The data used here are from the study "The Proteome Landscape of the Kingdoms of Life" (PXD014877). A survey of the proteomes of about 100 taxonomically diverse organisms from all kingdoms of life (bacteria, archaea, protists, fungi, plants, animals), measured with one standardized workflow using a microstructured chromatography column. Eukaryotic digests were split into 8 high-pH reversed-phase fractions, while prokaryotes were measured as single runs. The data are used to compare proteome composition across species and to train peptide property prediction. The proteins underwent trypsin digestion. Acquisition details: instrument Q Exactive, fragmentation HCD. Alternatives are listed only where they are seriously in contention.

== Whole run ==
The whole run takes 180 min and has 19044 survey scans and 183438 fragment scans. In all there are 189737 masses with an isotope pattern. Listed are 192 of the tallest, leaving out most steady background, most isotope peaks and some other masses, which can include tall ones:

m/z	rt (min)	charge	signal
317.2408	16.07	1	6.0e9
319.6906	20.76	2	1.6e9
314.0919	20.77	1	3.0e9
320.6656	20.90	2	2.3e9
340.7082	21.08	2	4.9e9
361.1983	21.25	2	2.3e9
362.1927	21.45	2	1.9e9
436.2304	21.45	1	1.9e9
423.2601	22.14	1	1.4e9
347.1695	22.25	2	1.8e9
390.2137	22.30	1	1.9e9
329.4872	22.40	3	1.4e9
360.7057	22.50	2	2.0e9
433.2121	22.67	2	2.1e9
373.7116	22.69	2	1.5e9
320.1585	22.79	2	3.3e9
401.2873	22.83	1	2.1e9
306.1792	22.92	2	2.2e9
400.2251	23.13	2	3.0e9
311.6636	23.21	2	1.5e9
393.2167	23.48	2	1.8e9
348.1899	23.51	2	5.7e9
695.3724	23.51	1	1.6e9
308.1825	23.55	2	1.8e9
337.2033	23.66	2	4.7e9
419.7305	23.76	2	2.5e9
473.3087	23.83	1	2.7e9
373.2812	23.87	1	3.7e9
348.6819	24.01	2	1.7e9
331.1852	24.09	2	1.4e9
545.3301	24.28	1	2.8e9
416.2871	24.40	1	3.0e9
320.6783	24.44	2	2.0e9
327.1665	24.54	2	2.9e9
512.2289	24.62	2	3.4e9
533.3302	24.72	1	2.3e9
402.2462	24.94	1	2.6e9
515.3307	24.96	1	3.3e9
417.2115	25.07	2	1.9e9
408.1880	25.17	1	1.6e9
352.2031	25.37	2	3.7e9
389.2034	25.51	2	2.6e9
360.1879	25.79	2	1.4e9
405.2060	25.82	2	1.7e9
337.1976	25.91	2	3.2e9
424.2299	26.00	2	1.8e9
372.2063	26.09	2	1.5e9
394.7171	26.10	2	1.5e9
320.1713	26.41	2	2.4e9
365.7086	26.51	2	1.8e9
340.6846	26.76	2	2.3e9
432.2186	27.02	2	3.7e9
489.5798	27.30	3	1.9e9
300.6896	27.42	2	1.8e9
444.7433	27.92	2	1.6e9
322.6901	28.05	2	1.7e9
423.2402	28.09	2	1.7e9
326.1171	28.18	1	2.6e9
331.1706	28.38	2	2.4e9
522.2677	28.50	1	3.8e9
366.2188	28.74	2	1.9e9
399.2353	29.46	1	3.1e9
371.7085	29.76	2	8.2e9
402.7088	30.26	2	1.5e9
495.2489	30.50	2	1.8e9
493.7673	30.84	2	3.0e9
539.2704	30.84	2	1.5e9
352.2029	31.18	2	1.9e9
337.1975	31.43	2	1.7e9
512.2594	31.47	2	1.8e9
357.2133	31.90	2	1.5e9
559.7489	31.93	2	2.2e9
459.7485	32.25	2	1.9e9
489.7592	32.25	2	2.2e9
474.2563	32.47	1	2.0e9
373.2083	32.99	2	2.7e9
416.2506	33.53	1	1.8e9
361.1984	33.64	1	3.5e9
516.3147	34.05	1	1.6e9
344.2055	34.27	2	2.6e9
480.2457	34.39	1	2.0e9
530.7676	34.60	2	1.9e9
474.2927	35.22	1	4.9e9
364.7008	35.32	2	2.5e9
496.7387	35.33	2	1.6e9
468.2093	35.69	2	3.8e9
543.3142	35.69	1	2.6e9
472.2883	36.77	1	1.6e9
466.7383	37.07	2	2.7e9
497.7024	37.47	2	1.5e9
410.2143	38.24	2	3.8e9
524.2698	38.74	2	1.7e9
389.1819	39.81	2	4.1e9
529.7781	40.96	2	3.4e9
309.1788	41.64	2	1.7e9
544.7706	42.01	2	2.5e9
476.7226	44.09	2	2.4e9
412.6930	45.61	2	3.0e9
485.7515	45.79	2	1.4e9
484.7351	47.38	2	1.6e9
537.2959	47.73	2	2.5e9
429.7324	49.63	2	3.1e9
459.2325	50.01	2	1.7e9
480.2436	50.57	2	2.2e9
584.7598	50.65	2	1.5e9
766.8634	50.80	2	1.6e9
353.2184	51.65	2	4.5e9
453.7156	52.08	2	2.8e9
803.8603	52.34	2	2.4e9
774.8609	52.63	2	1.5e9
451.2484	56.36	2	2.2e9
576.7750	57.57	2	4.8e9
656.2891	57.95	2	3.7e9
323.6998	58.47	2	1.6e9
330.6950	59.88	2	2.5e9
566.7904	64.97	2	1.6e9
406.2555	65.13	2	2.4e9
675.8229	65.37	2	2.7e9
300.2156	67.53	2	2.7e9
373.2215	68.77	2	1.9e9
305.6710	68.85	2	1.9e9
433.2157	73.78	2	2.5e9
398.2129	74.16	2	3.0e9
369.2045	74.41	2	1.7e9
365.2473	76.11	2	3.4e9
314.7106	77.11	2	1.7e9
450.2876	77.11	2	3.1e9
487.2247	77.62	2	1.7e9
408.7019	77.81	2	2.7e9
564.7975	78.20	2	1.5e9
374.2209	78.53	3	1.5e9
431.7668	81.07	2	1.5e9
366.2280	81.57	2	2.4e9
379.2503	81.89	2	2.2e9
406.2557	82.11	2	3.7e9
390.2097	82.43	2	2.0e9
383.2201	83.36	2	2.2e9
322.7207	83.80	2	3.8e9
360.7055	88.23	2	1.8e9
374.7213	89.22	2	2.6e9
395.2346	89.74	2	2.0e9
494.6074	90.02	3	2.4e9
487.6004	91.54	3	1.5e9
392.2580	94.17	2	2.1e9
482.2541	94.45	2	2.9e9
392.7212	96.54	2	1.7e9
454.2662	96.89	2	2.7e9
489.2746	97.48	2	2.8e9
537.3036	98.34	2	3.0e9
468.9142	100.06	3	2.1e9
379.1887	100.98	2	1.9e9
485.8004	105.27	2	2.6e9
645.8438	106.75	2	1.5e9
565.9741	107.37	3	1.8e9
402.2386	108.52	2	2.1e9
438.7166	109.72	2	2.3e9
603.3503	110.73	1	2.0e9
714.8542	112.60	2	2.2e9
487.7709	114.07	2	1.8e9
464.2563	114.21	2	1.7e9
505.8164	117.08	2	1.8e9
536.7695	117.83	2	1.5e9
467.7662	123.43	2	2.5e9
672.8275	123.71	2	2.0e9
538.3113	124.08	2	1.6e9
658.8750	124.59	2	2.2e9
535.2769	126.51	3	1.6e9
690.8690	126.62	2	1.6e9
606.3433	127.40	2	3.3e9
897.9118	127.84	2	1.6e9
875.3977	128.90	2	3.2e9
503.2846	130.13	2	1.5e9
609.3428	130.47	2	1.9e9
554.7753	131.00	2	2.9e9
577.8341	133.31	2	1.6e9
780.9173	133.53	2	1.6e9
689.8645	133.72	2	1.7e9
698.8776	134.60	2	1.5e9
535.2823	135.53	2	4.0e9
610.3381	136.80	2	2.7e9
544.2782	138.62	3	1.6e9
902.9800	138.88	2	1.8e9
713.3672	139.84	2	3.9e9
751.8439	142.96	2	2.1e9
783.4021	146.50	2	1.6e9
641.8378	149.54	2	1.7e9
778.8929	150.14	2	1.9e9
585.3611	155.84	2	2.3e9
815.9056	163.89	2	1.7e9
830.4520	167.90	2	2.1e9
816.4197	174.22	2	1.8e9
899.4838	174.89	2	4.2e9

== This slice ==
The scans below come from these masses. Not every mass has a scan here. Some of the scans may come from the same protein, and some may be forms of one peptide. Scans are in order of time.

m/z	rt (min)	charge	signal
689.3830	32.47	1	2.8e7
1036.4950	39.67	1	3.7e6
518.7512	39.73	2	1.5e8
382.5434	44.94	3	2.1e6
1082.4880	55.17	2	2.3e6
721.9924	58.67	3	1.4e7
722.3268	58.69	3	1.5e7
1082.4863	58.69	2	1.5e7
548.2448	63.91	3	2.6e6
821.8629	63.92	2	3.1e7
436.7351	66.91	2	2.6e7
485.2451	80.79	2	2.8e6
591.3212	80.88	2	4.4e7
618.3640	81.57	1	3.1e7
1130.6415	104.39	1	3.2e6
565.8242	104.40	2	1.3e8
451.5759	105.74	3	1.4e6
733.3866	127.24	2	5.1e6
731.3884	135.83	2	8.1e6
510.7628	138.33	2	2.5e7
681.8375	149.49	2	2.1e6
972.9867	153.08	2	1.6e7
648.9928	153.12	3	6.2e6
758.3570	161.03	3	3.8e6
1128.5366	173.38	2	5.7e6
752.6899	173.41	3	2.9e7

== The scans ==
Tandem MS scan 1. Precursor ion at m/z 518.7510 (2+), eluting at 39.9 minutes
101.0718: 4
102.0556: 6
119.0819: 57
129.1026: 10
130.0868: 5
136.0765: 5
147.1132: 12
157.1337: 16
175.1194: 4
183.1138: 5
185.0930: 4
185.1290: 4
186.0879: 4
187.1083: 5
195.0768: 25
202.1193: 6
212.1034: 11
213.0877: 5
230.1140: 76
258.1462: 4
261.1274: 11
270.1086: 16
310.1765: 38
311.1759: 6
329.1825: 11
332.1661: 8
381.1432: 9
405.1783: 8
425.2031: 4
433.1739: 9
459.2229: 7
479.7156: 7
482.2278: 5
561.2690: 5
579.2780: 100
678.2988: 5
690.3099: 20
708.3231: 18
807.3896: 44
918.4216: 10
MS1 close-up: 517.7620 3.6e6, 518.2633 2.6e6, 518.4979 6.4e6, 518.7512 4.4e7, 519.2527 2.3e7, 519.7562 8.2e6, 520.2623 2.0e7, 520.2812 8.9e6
Peptide: TQVEPGDYK - firm
Assignments: y5 at 579.2780, b2 at 230.1140, y7 at 807.3896, y2 at 310.1765, y6-18 at 690.3099, y6 at 708.3231, internal PGD at 270.1086, y1 at 147.1132, b3 at 329.1825, b2-18 at 212.1034, y8-17 at 918.4216, y1-18 at 129.1026, internal PGDY at 433.1739, y8-18^2 at 459.2229, a2 at 202.1193, E immonium at 102.0556, y5-18 at 561.2690, y4 at 482.2278, Y immonium at 136.0765, y1-17 at 130.0868, b2-17 at 213.0877, Q immonium at 101.0718, y3 at 425.2031

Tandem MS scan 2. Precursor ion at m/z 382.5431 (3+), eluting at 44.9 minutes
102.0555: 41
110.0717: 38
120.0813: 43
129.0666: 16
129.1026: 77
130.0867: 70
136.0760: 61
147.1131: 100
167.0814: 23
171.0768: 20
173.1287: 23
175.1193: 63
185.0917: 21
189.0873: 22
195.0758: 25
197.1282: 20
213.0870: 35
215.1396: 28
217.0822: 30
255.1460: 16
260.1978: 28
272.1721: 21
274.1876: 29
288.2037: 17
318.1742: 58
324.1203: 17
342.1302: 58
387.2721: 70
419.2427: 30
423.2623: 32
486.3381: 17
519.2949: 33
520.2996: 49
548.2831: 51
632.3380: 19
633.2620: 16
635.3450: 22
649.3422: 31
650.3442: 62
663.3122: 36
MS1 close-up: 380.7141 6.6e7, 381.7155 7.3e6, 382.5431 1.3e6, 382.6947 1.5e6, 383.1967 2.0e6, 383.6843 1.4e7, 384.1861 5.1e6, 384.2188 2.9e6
Peptide: TKDEDAVIVR - good
Assignments: y3 at 387.2721, y1 at 175.1193, E immonium at 102.0555, y2 at 274.1876, y4 at 486.3381

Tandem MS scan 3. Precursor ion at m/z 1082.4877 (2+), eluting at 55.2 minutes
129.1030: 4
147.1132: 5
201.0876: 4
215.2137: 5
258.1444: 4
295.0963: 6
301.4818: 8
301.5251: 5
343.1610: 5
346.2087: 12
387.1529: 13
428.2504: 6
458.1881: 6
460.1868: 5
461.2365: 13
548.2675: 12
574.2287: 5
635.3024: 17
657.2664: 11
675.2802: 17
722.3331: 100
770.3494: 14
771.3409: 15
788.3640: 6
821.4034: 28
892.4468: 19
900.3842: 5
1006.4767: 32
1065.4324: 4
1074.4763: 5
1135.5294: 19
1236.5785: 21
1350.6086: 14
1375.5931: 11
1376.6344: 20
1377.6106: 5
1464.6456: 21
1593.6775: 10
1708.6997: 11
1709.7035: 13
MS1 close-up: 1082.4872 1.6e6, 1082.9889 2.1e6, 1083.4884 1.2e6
Peptide: IADGVDENNTENAVSSSDAQK - firm
Assignments: y7 at 722.3331, y10 at 1006.4767, y8 at 821.4034, y12 at 1236.5785, y14 at 1464.6456, y11 at 1135.5294, y9 at 892.4468, y6 at 635.3024, y13 at 1350.6086, y16 isotope at 1709.7035, y4 at 461.2365, internal DGVD at 387.1529, y3 at 346.2087, y5 at 548.2675, y16 at 1708.6997, y15 at 1593.6775, internal VDEN at 458.1881, y1 at 147.1132, internal ADGV at 343.1610, y1-18 at 129.1030, y2-17 at 258.1444

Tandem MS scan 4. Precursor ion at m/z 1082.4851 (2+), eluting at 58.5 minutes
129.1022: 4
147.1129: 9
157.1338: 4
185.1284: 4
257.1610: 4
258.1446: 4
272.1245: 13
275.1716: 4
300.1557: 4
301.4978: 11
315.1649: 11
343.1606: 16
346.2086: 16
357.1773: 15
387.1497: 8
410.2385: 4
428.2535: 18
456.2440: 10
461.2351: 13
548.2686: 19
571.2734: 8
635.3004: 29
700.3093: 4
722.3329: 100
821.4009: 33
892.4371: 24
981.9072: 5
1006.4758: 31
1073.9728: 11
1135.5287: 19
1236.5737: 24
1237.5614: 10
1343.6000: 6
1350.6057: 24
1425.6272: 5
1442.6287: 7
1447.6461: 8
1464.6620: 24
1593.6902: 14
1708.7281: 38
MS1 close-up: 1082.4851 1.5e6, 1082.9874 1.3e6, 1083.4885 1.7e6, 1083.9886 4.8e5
Same precursor as scan 3, but 3 min later. Shared peaks include that scan's y9, y10, y11, y12, y13, y14, y15 and y16.
Peptide: IADGVDENNTENAVSSSDAQK - firm
Assignments: y7 at 722.3329, y16 at 1708.7281, y8 at 821.4009, y10 at 1006.4758, y6 at 635.3004, y12 at 1236.5737, y9 at 892.4371, y14 at 1464.6620, y13 at 1350.6057, y5 at 548.2686, y11 at 1135.5287, a5 at 428.2535, y3 at 346.2086, internal ADGV at 343.1606, b4 at 357.1773, y15 at 1593.6902, y4 at 461.2351, internal DGV at 272.1245, p-17^2 at 1073.9728, b5 at 456.2440, y1 at 147.1129, internal DGVD at 387.1497, b6 at 571.2734, b14 at 1442.6287, y19-17^2 at 981.9072, b2 at 185.1284, y2-17 at 258.1446, y2 at 275.1716, a2 at 157.1338, y2-18 at 257.1610, b7 at 700.3093, y1-18 at 129.1022, b3 at 300.1557

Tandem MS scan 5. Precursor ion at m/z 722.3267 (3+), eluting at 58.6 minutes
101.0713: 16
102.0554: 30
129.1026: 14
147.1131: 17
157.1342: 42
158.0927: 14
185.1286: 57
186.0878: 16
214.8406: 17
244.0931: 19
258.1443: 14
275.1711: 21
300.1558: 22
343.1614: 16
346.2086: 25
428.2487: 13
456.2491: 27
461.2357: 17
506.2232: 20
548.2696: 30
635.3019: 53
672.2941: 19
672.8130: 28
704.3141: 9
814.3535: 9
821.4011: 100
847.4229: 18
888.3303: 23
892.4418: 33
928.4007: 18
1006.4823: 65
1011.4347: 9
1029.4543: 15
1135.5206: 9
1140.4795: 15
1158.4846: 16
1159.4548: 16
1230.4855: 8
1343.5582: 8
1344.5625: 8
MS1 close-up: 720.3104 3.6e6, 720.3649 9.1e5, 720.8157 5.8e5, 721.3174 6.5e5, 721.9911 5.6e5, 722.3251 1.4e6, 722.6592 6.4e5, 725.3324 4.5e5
Peptide: IADGVDENNTENAVSSSDAQK as its M+1 isotope - firm
Assignments: y8 at 821.4011, y10 at 1006.4823, b2 at 185.1286, y6 at 635.3019, a2 at 157.1342, y9 at 892.4418, y5 at 548.2696, E immonium at 102.0554, b5 at 456.2491, y3 at 346.2086, b3 at 300.1558, y2 at 275.1711, internal EN at 244.0931, b9 at 928.4007, y1 at 147.1131, y4 at 461.2357, b11 at 1158.4846, internal ADGV at 343.1614, Q immonium at 101.0713, internal NA at 186.0878, b10 at 1029.4543, b11-18 at 1140.4795, y1-18 at 129.1026, y2-17 at 258.1443, internal NA-28 at 158.0927, a5 at 428.2487, y7-18 at 704.3141, b10-18 at 1011.4347, b8 at 814.3535, y11 at 1135.5206, b13 isotope at 1344.5625, b13 at 1343.5582

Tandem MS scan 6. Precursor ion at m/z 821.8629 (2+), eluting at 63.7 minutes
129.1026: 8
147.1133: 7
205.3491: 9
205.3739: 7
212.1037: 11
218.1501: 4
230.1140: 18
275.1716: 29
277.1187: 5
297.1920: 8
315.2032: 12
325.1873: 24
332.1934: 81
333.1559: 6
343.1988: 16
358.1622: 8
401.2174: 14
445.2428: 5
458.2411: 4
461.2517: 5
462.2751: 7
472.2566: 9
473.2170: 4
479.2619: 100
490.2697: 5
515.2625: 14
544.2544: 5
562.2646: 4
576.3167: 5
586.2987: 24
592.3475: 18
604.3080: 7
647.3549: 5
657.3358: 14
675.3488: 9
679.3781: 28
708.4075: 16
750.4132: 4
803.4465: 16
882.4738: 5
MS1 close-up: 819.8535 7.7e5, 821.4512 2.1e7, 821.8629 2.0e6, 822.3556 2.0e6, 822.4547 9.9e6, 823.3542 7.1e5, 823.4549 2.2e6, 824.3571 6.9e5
Peptide: DADNSEESSPPLPER - tentative
Assignments: y6 at 708.4075, y3 at 401.2174, y8 at 882.4738, y10-17^2 at 562.2646

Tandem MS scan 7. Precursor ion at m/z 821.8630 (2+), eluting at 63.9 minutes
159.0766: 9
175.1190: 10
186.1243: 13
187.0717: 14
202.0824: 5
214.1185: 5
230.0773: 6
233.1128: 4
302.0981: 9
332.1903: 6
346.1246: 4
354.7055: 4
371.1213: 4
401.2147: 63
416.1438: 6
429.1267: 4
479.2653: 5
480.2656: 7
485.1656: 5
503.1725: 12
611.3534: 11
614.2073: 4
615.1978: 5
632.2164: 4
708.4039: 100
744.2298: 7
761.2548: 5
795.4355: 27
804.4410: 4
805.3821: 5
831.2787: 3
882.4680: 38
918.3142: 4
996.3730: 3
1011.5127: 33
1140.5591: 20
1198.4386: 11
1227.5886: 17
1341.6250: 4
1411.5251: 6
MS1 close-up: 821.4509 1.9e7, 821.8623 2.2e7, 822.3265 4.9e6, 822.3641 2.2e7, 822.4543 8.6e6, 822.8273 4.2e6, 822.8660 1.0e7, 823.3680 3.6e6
Peptide: DADNSEESSPPLPER - firm
Assignments: y6 at 708.4039, y3 at 401.2147, y8 at 882.4680, y9 at 1011.5127, y7 at 795.4355, y10 at 1140.5591, y11 at 1227.5886, b2 at 187.0717, b5 at 503.1725, y5 at 611.3534, y1 at 175.1190, b3 at 302.0981, a2 at 159.0766, b7-17 at 744.2298, b4 at 416.1438, internal DN at 230.0773, b5-18 at 485.1656, internal NS at 202.0824, b7 at 761.2548, b6-18 at 614.2073, y12 at 1341.6250, b6 at 632.2164, internal SEE at 346.1246

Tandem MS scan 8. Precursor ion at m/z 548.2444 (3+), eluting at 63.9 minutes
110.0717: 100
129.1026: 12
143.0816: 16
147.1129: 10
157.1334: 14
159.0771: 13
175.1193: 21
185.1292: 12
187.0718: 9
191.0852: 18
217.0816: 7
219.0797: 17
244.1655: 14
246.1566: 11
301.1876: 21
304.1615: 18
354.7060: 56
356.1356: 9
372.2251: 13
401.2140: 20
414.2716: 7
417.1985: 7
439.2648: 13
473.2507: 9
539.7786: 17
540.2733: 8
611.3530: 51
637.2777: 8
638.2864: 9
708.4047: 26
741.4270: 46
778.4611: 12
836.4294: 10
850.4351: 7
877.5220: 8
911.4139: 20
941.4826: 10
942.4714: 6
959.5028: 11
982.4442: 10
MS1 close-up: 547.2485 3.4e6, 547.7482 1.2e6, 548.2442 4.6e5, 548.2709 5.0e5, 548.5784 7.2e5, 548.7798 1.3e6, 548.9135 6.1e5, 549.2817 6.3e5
The same neutral mass as scan 7, at another charge and at about the same time. Shared peaks include that scan's b2, y1, y3, y5 and y6.
Peptide: DADNSEESSPPLPER - good
Assignments: y6^2 at 354.7060, y5 at 611.3530, y6 at 708.4047, y1 at 175.1193, y3 at 401.2140, y2 at 304.1615, a2 at 159.0771, b2 at 187.0718

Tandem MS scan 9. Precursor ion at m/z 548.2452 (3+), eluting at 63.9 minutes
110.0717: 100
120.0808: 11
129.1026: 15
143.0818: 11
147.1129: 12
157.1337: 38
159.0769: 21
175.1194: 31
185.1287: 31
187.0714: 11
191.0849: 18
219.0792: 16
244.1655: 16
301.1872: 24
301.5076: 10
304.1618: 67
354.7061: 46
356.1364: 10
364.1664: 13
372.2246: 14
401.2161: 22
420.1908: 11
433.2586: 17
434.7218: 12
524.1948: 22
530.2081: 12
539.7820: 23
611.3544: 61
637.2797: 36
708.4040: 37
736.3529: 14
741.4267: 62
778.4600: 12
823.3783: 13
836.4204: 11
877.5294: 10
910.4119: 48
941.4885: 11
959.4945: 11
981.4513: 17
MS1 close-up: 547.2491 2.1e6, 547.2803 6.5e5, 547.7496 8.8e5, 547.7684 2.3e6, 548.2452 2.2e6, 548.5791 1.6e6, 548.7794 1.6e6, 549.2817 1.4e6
The same neutral mass as scan 7, in a different charge state and at about the same time. Recurring here: scan 7's b2, y1, y3, y5 and y6.
Peptide: DADNSEESSPPLPER - good
Assignments: y2 at 304.1618, y5 at 611.3544, y6^2 at 354.7061, y6 at 708.4040, y1 at 175.1194, y3 at 401.2161, a2 at 159.0769, b2 at 187.0714
Another precursor seems to contribute: LASSVLC[Carbamidomethyl]C[Carbamidomethyl]GK (2+), giving y1 at 147.1129, b2 at 185.1287, y3 at 364.1664, y4 at 524.1948, y5 at 637.2797, y6 at 736.3529, y7 at 823.3783, y8 at 910.4119, y9 at 981.4513

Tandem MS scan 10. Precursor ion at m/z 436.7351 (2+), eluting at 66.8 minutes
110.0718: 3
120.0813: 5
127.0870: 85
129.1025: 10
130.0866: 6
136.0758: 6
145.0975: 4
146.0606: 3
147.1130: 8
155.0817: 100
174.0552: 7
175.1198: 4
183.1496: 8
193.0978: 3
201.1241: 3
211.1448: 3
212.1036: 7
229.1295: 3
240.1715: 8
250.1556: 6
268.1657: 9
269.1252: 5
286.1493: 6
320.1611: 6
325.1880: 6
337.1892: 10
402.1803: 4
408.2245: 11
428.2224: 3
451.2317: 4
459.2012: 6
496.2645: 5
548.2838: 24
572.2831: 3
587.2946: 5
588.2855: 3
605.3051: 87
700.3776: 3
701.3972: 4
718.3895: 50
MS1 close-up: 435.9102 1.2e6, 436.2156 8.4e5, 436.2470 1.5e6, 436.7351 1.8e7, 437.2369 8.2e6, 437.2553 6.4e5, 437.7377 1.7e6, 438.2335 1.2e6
Peptide: GPLGPNW[Trp->Kynurenin]K - good
Assignments: b2 at 155.0817, y5 at 605.3051, a2 at 127.0870, y6 at 718.3895, y4 at 548.2838, y7^2 at 408.2245, y2 at 337.1892, y1-18 at 129.1025, b3 at 268.1657, internal PL-28 at 183.1496, y1 at 147.1130, a3 at 240.1715, internal PN at 212.1036, b3-18 at 250.1556, y1-17 at 130.0866, y2-17 at 320.1611, b4 at 325.1880, internal GPNW[Trp->Kynurenin] at 459.2012, internal GPN at 269.1252, internal PNW[Trp->Kynurenin] at 402.1803, y3 at 451.2317, internal PL at 211.1448, p-17^2 at 428.2224

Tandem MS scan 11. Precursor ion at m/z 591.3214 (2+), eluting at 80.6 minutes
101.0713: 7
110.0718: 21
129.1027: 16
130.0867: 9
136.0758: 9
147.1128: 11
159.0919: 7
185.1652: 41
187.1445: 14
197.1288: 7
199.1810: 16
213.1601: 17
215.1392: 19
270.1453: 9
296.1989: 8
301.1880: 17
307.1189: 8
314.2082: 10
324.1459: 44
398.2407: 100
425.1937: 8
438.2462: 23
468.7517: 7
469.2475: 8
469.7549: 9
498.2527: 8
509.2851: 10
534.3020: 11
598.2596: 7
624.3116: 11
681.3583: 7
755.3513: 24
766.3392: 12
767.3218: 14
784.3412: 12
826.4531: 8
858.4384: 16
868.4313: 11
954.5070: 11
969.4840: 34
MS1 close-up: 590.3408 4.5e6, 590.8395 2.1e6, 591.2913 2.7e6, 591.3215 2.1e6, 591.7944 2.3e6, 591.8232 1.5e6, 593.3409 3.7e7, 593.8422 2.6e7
Peptide: VITLMDAPGHK - firm
Assignments: a2 at 185.1652, y9 at 969.4840, y7 at 755.3513, y4 at 438.2462, H immonium at 110.0718, b2 at 213.1601, y1-18 at 129.1027, y1 at 147.1128, y8 at 868.4313, y6 at 624.3116, b3 at 314.2082, y5 at 509.2851, y1-17 at 130.0867, b3-18 at 296.1989

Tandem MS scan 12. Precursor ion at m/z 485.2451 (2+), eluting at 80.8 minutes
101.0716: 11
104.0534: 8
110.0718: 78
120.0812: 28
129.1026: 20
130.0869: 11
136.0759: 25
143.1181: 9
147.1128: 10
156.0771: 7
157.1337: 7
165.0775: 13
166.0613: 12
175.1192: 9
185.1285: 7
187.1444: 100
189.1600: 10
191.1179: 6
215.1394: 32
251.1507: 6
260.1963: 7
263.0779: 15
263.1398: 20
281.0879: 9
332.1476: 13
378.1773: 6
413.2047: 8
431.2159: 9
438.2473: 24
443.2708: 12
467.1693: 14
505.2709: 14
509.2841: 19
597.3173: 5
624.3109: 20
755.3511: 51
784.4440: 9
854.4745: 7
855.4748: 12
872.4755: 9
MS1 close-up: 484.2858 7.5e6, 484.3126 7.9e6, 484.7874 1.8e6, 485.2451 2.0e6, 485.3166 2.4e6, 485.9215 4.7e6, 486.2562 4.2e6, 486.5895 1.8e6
Against scan 11, the neutral mass is about 212.15 Da lighter. Shared peaks include that scan's y1, y4, y5, y6 and y7.
Peptide: TLMDAPGHK - firm
Assignments: a2 at 187.1444, H immonium at 110.0718, y7 at 755.3511, b2 at 215.1394, y4 at 438.2473, y1-18 at 129.1026, y6 at 624.3109, y5 at 509.2841, y1-17 at 130.0869, y1 at 147.1128, M immonium at 104.0534, y7^2 at 378.1773

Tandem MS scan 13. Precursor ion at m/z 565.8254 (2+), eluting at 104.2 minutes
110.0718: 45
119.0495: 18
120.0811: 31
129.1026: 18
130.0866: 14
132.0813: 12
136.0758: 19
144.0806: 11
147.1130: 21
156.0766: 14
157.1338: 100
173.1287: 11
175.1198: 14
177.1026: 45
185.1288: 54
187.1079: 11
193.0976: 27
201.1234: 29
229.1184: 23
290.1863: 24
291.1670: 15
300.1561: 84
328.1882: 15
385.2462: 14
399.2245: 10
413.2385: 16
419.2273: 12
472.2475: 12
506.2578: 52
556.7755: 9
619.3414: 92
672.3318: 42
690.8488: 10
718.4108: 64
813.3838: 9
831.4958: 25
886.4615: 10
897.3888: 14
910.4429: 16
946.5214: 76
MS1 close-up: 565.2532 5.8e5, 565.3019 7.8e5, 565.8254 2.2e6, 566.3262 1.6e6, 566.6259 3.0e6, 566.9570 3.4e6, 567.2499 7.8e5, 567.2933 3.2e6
Peptide: ALDLVLSQGSK - firm
Assignments: a2 at 157.1338, y6 at 619.3414, b3 at 300.1561, y9 at 946.5214, y7 at 718.4108, b2 at 185.1288, y5 at 506.2578, internal LS at 201.1234, y8 at 831.4958, internal LD at 229.1184, y1 at 147.1130, y1-18 at 129.1026, b4 at 413.2385, y3 at 291.1670, internal DLV at 328.1882, y1-17 at 130.0866, a4 at 385.2462, y4 at 419.2273, internal LS-28 at 173.1287

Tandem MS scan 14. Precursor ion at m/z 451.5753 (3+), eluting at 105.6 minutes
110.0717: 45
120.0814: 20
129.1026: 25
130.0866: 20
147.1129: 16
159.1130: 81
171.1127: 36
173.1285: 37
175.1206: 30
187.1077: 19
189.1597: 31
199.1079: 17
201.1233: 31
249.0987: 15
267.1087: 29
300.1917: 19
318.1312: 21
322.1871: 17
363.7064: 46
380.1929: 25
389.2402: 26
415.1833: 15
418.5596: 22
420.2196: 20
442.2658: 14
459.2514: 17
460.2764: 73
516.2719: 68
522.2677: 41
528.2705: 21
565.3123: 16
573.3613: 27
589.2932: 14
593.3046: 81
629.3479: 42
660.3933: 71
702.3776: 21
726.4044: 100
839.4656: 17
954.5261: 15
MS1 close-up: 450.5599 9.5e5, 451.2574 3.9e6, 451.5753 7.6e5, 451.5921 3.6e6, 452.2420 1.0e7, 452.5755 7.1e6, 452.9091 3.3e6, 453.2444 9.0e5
Peptide: SVEVVHIDIADR - fair
Assignments: a2 at 159.1130, H immonium at 110.0717, y1 at 175.1206, y6 at 702.3776, y7^2 at 420.2196, b2 at 187.1077, y5 at 589.2932

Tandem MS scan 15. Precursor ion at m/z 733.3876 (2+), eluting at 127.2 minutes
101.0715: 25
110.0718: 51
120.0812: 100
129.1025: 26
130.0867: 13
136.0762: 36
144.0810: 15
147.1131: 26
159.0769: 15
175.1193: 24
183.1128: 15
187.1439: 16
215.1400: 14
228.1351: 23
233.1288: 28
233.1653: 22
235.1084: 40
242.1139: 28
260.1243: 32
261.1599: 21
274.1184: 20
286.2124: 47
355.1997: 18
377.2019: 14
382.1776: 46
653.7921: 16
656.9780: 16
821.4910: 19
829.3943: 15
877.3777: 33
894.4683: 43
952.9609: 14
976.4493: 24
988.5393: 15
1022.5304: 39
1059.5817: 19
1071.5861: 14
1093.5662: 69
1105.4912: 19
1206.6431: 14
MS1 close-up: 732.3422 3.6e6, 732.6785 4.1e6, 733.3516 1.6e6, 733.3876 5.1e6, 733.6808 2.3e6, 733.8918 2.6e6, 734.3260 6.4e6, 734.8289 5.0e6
Peptide: SATIAQSEW[Trp->Kynurenin]SILR - fair
Assignments: y9 at 1093.5662, y7 at 894.4683, y8 at 1022.5304, b3 at 260.1243, b3-18 at 242.1139, Q immonium at 101.0715, y1 at 175.1193, b4-18 at 355.1997, b2 at 159.0769, y10 at 1206.6431

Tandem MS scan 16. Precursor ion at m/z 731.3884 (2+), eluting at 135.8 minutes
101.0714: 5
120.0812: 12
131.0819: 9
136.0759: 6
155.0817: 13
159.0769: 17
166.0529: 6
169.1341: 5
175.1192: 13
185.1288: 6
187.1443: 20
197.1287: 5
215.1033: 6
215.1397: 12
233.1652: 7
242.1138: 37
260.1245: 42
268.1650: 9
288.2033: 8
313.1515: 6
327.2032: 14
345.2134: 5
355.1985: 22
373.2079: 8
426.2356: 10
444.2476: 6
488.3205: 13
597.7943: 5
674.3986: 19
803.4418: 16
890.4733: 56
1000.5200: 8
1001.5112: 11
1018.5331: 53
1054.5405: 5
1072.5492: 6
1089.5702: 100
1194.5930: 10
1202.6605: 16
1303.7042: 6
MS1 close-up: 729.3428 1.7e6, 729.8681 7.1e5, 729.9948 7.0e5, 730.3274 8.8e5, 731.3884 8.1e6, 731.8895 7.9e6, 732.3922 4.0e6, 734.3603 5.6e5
Peptide: SATIAQSEWSILR - firm
Assignments: y9 at 1089.5702, y7 at 890.4733, y8 at 1018.5331, b3 at 260.1245, b3-18 at 242.1138, b4-18 at 355.1985, internal TI-28 at 187.1443, y5 at 674.3986, b2 at 159.0769, y6 at 803.4418, y10 at 1202.6605, y4 at 488.3205, y1 at 175.1192, internal TI at 215.1397, y8-17 at 1001.5112, b5-18 at 426.2356, a2 at 131.0819, y2 at 288.2033, y8-18 at 1000.5200, b4 at 373.2079, y9-17 at 1072.5492, b5 at 444.2476, y11 at 1303.7042, internal IA at 185.1288, internal TI-18 at 197.1287, Q immonium at 101.0714, a4 at 345.2134

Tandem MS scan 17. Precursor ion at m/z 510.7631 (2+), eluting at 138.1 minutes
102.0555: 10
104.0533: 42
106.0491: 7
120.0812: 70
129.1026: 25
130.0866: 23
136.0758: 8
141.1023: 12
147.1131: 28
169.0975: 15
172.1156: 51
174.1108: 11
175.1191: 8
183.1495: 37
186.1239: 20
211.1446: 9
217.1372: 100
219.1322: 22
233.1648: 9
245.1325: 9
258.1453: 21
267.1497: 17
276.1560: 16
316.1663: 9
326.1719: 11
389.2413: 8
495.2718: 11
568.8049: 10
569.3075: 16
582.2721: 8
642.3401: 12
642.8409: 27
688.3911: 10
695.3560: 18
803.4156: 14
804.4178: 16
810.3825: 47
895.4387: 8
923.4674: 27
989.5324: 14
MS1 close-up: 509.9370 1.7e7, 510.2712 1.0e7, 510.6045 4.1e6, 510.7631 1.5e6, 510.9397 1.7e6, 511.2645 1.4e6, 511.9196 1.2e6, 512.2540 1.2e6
Peptide: PLDLEFMR - tentative or PIDIEFMR - tentative
The sequence fits with Ile and with Leu.
Assignments (best match): F immonium at 120.0812, y6 at 810.3825, M immonium at 104.0533, a2 at 183.1495, y7 at 923.4674, y5 at 695.3560, b3 at 326.1719, E immonium at 102.0555, b2 at 211.1446, y4 at 582.2721, y1 at 175.1191

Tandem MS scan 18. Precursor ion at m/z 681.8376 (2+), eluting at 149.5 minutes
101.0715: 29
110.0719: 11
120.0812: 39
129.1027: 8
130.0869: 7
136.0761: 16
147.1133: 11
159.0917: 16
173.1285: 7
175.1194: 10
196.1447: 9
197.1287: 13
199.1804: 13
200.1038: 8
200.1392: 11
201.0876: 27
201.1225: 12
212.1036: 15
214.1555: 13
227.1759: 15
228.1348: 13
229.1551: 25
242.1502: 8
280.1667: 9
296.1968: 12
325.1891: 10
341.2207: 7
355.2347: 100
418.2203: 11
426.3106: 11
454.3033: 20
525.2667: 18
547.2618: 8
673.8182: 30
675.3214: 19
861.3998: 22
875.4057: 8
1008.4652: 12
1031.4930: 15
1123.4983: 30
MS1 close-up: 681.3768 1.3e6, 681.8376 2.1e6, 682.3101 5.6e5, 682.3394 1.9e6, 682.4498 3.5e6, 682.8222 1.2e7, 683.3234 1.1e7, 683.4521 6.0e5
Peptide: GAHELFGYVGIEA - tentative
Assignments: F immonium at 120.0812, a2 at 101.0715, y2-18 at 201.0876, Y immonium at 136.0761, b10 at 1031.4930, H immonium at 110.0719, b8 at 875.4057

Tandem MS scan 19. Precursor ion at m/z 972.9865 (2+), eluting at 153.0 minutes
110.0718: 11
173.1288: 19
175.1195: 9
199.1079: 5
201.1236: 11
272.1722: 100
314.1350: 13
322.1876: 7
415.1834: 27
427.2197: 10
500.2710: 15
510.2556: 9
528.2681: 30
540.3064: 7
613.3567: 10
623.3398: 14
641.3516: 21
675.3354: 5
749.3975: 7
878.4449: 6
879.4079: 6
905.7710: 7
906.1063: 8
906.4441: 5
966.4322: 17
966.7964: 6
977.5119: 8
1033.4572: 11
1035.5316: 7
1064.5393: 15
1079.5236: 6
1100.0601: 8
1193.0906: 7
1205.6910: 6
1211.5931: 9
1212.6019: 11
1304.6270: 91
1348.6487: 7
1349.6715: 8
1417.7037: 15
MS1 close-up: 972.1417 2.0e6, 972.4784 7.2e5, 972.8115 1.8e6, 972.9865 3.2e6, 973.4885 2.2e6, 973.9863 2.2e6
Peptide: TPTDILPQISFSGSNDPR - firm
Assignments: y2 at 272.1722, y12 at 1304.6270, b5 at 528.2681, b4 at 415.1834, b6 at 641.3516, internal IS-28 at 173.1288, y9 at 966.4322, a5 at 500.2710, y13 at 1417.7037, b6-18 at 623.3398, internal PTD at 314.1350, internal IS at 201.1236, a6 at 613.3567, internal PTDI at 427.2197, b5-18 at 510.2556, y1 at 175.1195, internal PTDIL at 540.3064, y10 at 1079.5236, b2 at 199.1079

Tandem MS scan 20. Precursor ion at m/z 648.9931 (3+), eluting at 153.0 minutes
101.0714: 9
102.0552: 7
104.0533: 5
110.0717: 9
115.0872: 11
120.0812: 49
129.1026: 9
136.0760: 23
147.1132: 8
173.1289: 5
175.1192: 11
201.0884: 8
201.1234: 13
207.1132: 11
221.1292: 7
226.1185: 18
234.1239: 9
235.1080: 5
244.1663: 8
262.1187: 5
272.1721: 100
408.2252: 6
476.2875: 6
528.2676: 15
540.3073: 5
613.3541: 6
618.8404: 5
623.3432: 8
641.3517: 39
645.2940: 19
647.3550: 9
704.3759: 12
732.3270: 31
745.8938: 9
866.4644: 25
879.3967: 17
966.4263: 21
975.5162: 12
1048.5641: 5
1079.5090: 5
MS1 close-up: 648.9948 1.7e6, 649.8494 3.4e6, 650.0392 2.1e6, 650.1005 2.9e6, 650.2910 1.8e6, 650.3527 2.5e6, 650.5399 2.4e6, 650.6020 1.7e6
The same neutral mass as scan 19, in a different charge state and at about the same time. The peaks in common include scan 19's b5, b6, y1, y2, y9 and y10.
Peptide: TPTDILPQISFSGSNDPR - firm
Assignments: y2 at 272.1721, F immonium at 120.0812, b6 at 641.3517, y7 at 732.3270, b8 at 866.4644, y9 at 966.4263, y6 at 645.2940, internal PQ at 226.1185, y8 at 879.3967, b5 at 528.2676, internal IS at 201.1234, internal SF-28 at 207.1132, y1 at 175.1192, Q immonium at 101.0714, b6-18 at 623.3432, a6 at 613.3541, internal IS-28 at 173.1289, b10-18 at 1048.5641, y10 at 1079.5090, internal SF at 235.1080, internal PTDIL at 540.3073

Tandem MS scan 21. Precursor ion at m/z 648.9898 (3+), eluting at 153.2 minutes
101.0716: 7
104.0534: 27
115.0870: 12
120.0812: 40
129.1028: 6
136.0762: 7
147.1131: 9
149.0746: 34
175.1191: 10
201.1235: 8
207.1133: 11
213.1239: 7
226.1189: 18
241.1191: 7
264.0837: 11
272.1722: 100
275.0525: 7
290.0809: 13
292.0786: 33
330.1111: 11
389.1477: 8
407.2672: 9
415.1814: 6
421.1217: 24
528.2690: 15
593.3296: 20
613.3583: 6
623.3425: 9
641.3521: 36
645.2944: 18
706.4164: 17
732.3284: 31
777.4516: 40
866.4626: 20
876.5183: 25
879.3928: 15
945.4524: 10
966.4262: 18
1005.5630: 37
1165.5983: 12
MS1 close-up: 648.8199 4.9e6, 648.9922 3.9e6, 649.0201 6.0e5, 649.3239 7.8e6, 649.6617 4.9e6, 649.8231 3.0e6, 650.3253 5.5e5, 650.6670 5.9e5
Same precursor as scan 20 and at about the same time. Recurring here: scan 20's b6, b8, y1, y2, y6, y7, y8 and y9.
Peptide: TPTDILPQISFSGSNDPR - good
Assignments: y2 at 272.1722, F immonium at 120.0812, b6 at 641.3521, y7 at 732.3284, b8 at 866.4626, y9 at 966.4262, internal PQ at 226.1189, y6 at 645.2944, b5 at 528.2690, y8 at 879.3928, y1 at 175.1191, b6-18 at 623.3425, internal IS at 201.1235, Q immonium at 101.0716, a6 at 613.3583, b4 at 415.1814
Another precursor seems to contribute: MC[Carbamidomethyl]EVALGEFLK (2+), giving y1 at 147.1131, b2 at 292.0786, y3 at 407.2672, b3 at 421.1217, y5 at 593.3296, y6 at 706.4164, y7 at 777.4516, y8 at 876.5183, y9 at 1005.5630, y10 at 1165.5983

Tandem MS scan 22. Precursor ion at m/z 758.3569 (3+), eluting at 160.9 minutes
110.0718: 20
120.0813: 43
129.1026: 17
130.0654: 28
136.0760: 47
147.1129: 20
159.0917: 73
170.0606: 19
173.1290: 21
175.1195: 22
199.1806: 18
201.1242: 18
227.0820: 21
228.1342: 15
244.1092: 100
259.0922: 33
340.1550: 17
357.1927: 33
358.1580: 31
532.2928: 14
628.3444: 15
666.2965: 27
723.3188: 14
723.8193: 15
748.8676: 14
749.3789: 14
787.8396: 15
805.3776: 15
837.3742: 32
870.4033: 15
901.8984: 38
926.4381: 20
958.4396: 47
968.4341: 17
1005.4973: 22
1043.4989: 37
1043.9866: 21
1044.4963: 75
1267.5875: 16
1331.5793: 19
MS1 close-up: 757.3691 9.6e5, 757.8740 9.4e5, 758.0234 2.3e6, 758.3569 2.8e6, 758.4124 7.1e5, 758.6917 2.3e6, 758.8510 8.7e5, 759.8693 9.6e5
Peptide: WGIIEVENPEHC[Carbamidomethyl]EFPM[Oxidation]LR as its M+1 isotope - firm
Assignments: b2 at 244.1092, W immonium at 159.0917, y15^2 at 958.4396, F immonium at 120.0813, y14^2 at 901.8984, y17^2 at 1043.4989, b3 at 357.1927, y13^2 at 837.3742, y10^2 at 666.2965, y1 at 175.1195, y15-64^2 at 926.4381, H immonium at 110.0718, y10 at 1331.5793, y7 at 968.4341, y10-64 at 1267.5875, y12^2 at 787.8396, y11^2 isotope at 723.8193, y13-64^2 at 805.3776, y4 at 532.2928, y11^2 at 723.3188

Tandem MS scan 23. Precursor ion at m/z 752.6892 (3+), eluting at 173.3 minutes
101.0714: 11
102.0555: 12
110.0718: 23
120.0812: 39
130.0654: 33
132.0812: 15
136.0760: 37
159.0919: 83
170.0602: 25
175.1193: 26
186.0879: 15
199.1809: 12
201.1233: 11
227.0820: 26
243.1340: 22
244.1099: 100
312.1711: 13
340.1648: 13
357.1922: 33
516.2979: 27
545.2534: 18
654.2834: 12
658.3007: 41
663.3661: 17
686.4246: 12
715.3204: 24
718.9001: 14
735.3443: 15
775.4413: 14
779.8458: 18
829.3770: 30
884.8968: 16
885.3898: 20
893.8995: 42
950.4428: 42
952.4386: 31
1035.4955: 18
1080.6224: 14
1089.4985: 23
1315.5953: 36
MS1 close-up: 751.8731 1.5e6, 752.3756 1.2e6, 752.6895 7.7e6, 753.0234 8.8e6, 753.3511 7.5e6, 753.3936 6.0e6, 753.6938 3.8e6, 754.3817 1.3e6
Peptide: WGIIEVENPEHC[Carbamidomethyl]EFPMLR - firm
Assignments: b2 at 244.1099, W immonium at 159.0919, y15^2 at 950.4428, y14^2 at 893.8995, y10^2 at 658.3007, F immonium at 120.0812, y10 at 1315.5953, b3 at 357.1922, y7 at 952.4386, y13^2 at 829.3770, y4 at 516.2979, y1 at 175.1193, y11^2 at 715.3204, y8 at 1089.4985, H immonium at 110.0718, internal IE at 243.1340, y14-17^2 at 885.3898, y17^2 at 1035.4955, y8^2 at 545.2534, y12^2 at 779.8458, y5 at 663.3661, y14-18^2 at 884.8968, E immonium at 102.0555

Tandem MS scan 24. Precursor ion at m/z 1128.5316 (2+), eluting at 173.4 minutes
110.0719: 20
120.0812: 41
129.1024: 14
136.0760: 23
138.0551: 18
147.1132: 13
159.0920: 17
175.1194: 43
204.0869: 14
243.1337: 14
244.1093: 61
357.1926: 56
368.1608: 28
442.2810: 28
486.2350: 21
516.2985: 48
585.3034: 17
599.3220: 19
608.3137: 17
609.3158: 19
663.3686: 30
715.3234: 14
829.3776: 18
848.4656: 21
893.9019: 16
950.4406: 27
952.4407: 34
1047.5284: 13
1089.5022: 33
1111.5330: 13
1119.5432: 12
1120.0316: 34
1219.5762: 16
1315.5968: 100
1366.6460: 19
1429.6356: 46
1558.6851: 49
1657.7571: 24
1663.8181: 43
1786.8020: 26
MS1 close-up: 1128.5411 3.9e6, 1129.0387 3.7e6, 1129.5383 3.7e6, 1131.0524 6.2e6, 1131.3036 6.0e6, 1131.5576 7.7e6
The same neutral mass as scan 23, at another charge and at about the same time. Recurring here: scan 23's y5, y7, y8, y10, y11^2, y13^2, y14^2 and y15^2.
Peptide: WGIIEVENPEHC[Carbamidomethyl]EFPMLR - firm
Assignments: y10 at 1315.5968, b2 at 244.1093, b3 at 357.1926, y12 at 1558.6851, y4 at 516.2985, y11 at 1429.6356, y1 at 175.1194, F immonium at 120.0812, p-17^2 at 1120.0316, y7 at 952.4407, y8 at 1089.5022, y5 at 663.3686, y15^2 at 950.4406, y14 at 1786.8020, y13 at 1657.7571, H immonium at 110.0719, b5 at 599.3220, y13^2 at 829.3776, W immonium at 159.0920, y14^2 at 893.9019, internal IE at 243.1337, y11^2 at 715.3234

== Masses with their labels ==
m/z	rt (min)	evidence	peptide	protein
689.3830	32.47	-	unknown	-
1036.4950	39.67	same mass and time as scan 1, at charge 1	TQVEPGDYK	Phosphatidylinositol transfer protein beta isoform (Q5ZIY2)
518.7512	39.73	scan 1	TQVEPGDYK	Phosphatidylinositol transfer protein beta isoform (Q5ZIY2)
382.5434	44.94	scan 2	TKDEDAVIVR	HBS1L
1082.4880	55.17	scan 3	IADGVDENNTENAVSSSDAQK	PTPN12
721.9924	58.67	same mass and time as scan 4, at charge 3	IADGVDENNTENAVSSSDAQK	PTPN12
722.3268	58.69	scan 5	IADGVDENNTENAVSSSDAQK as its M+1 isotope	PTPN12
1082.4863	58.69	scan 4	IADGVDENNTENAVSSSDAQK	PTPN12
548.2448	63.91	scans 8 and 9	DADNSEESSPPLPER	PTPN12
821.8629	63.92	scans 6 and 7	DADNSEESSPPLPER	PTPN12
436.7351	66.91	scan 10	GPLGPNW[Trp->Kynurenin]K	Phosphatidylinositol transfer protein beta isoform (Q5ZIY2) (or a close relative)
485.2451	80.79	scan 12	TLMDAPGHK	HBS1L
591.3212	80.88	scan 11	VITLMDAPGHK	HBS1L
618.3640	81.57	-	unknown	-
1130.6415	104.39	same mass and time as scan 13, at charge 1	ALDLVLSQGSK	HBS1L
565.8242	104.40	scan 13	ALDLVLSQGSK	HBS1L
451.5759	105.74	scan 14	SVEVVHIDIADR (uncertain)	Phosphatidylinositol transfer protein beta isoform (Q5ZIY2), if the peptide is right
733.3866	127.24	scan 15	SATIAQSEW[Trp->Kynurenin]SILR (uncertain)	PTPN12, if the peptide is right
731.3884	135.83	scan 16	SATIAQSEWSILR	PTPN12
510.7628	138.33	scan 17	PLDLEFMR (I or L uncertain)	SEPTIN12
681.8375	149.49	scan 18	GAHELFGYVGIEA (uncertain)	SEPTIN12, if the peptide is right
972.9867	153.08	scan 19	TPTDILPQISFSGSNDPR	PTPN12
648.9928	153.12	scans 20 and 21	TPTDILPQISFSGSNDPR	PTPN12
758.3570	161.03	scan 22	WGIIEVENPEHC[Carbamidomethyl]EFPM[Oxidation]LR as its M+1 isotope	SEPTIN12
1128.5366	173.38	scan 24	WGIIEVENPEHC[Carbamidomethyl]EFPMLR	SEPTIN12
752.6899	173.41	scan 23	WGIIEVENPEHC[Carbamidomethyl]EFPMLR	SEPTIN12

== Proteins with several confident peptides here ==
- Scans 1 and 10: 2 peptides of Phosphatidylinositol transfer protein beta isoform (RCJMB04_22n3, Q5ZIY2). These scans cover residues 147-155 and 171-178 of its 272 residues. 1 of the peptides could also come from a close relative. Scan 14 may belong here too.
- Scans 2, 11, 12 and 13: 4 peptides of HBS1-like protein (HBS1L, A0A8V0XPY1). These scans cover residues 119-129, 134-143 and 400-410 of its 745 residues.
- Scans 3, 4, 5, 7, 8, 9, 16, 19, 20 and 21: 4 peptides of protein-tyrosine-phosphatase (PTPN12, A0A8V0YAF3). These scans cover residues 309-329, 664-678, 696-708 and 738-755 of its 853 residues. Scans 6 and 15 may belong here too.
- Scans 17, 22, 23 and 24: 2 peptides of Septin 12 (SEPTIN12, A0A8V0ZC31). These scans cover residues 488-495 and 584-601 of its 655 residues. Scan 18 may belong here too.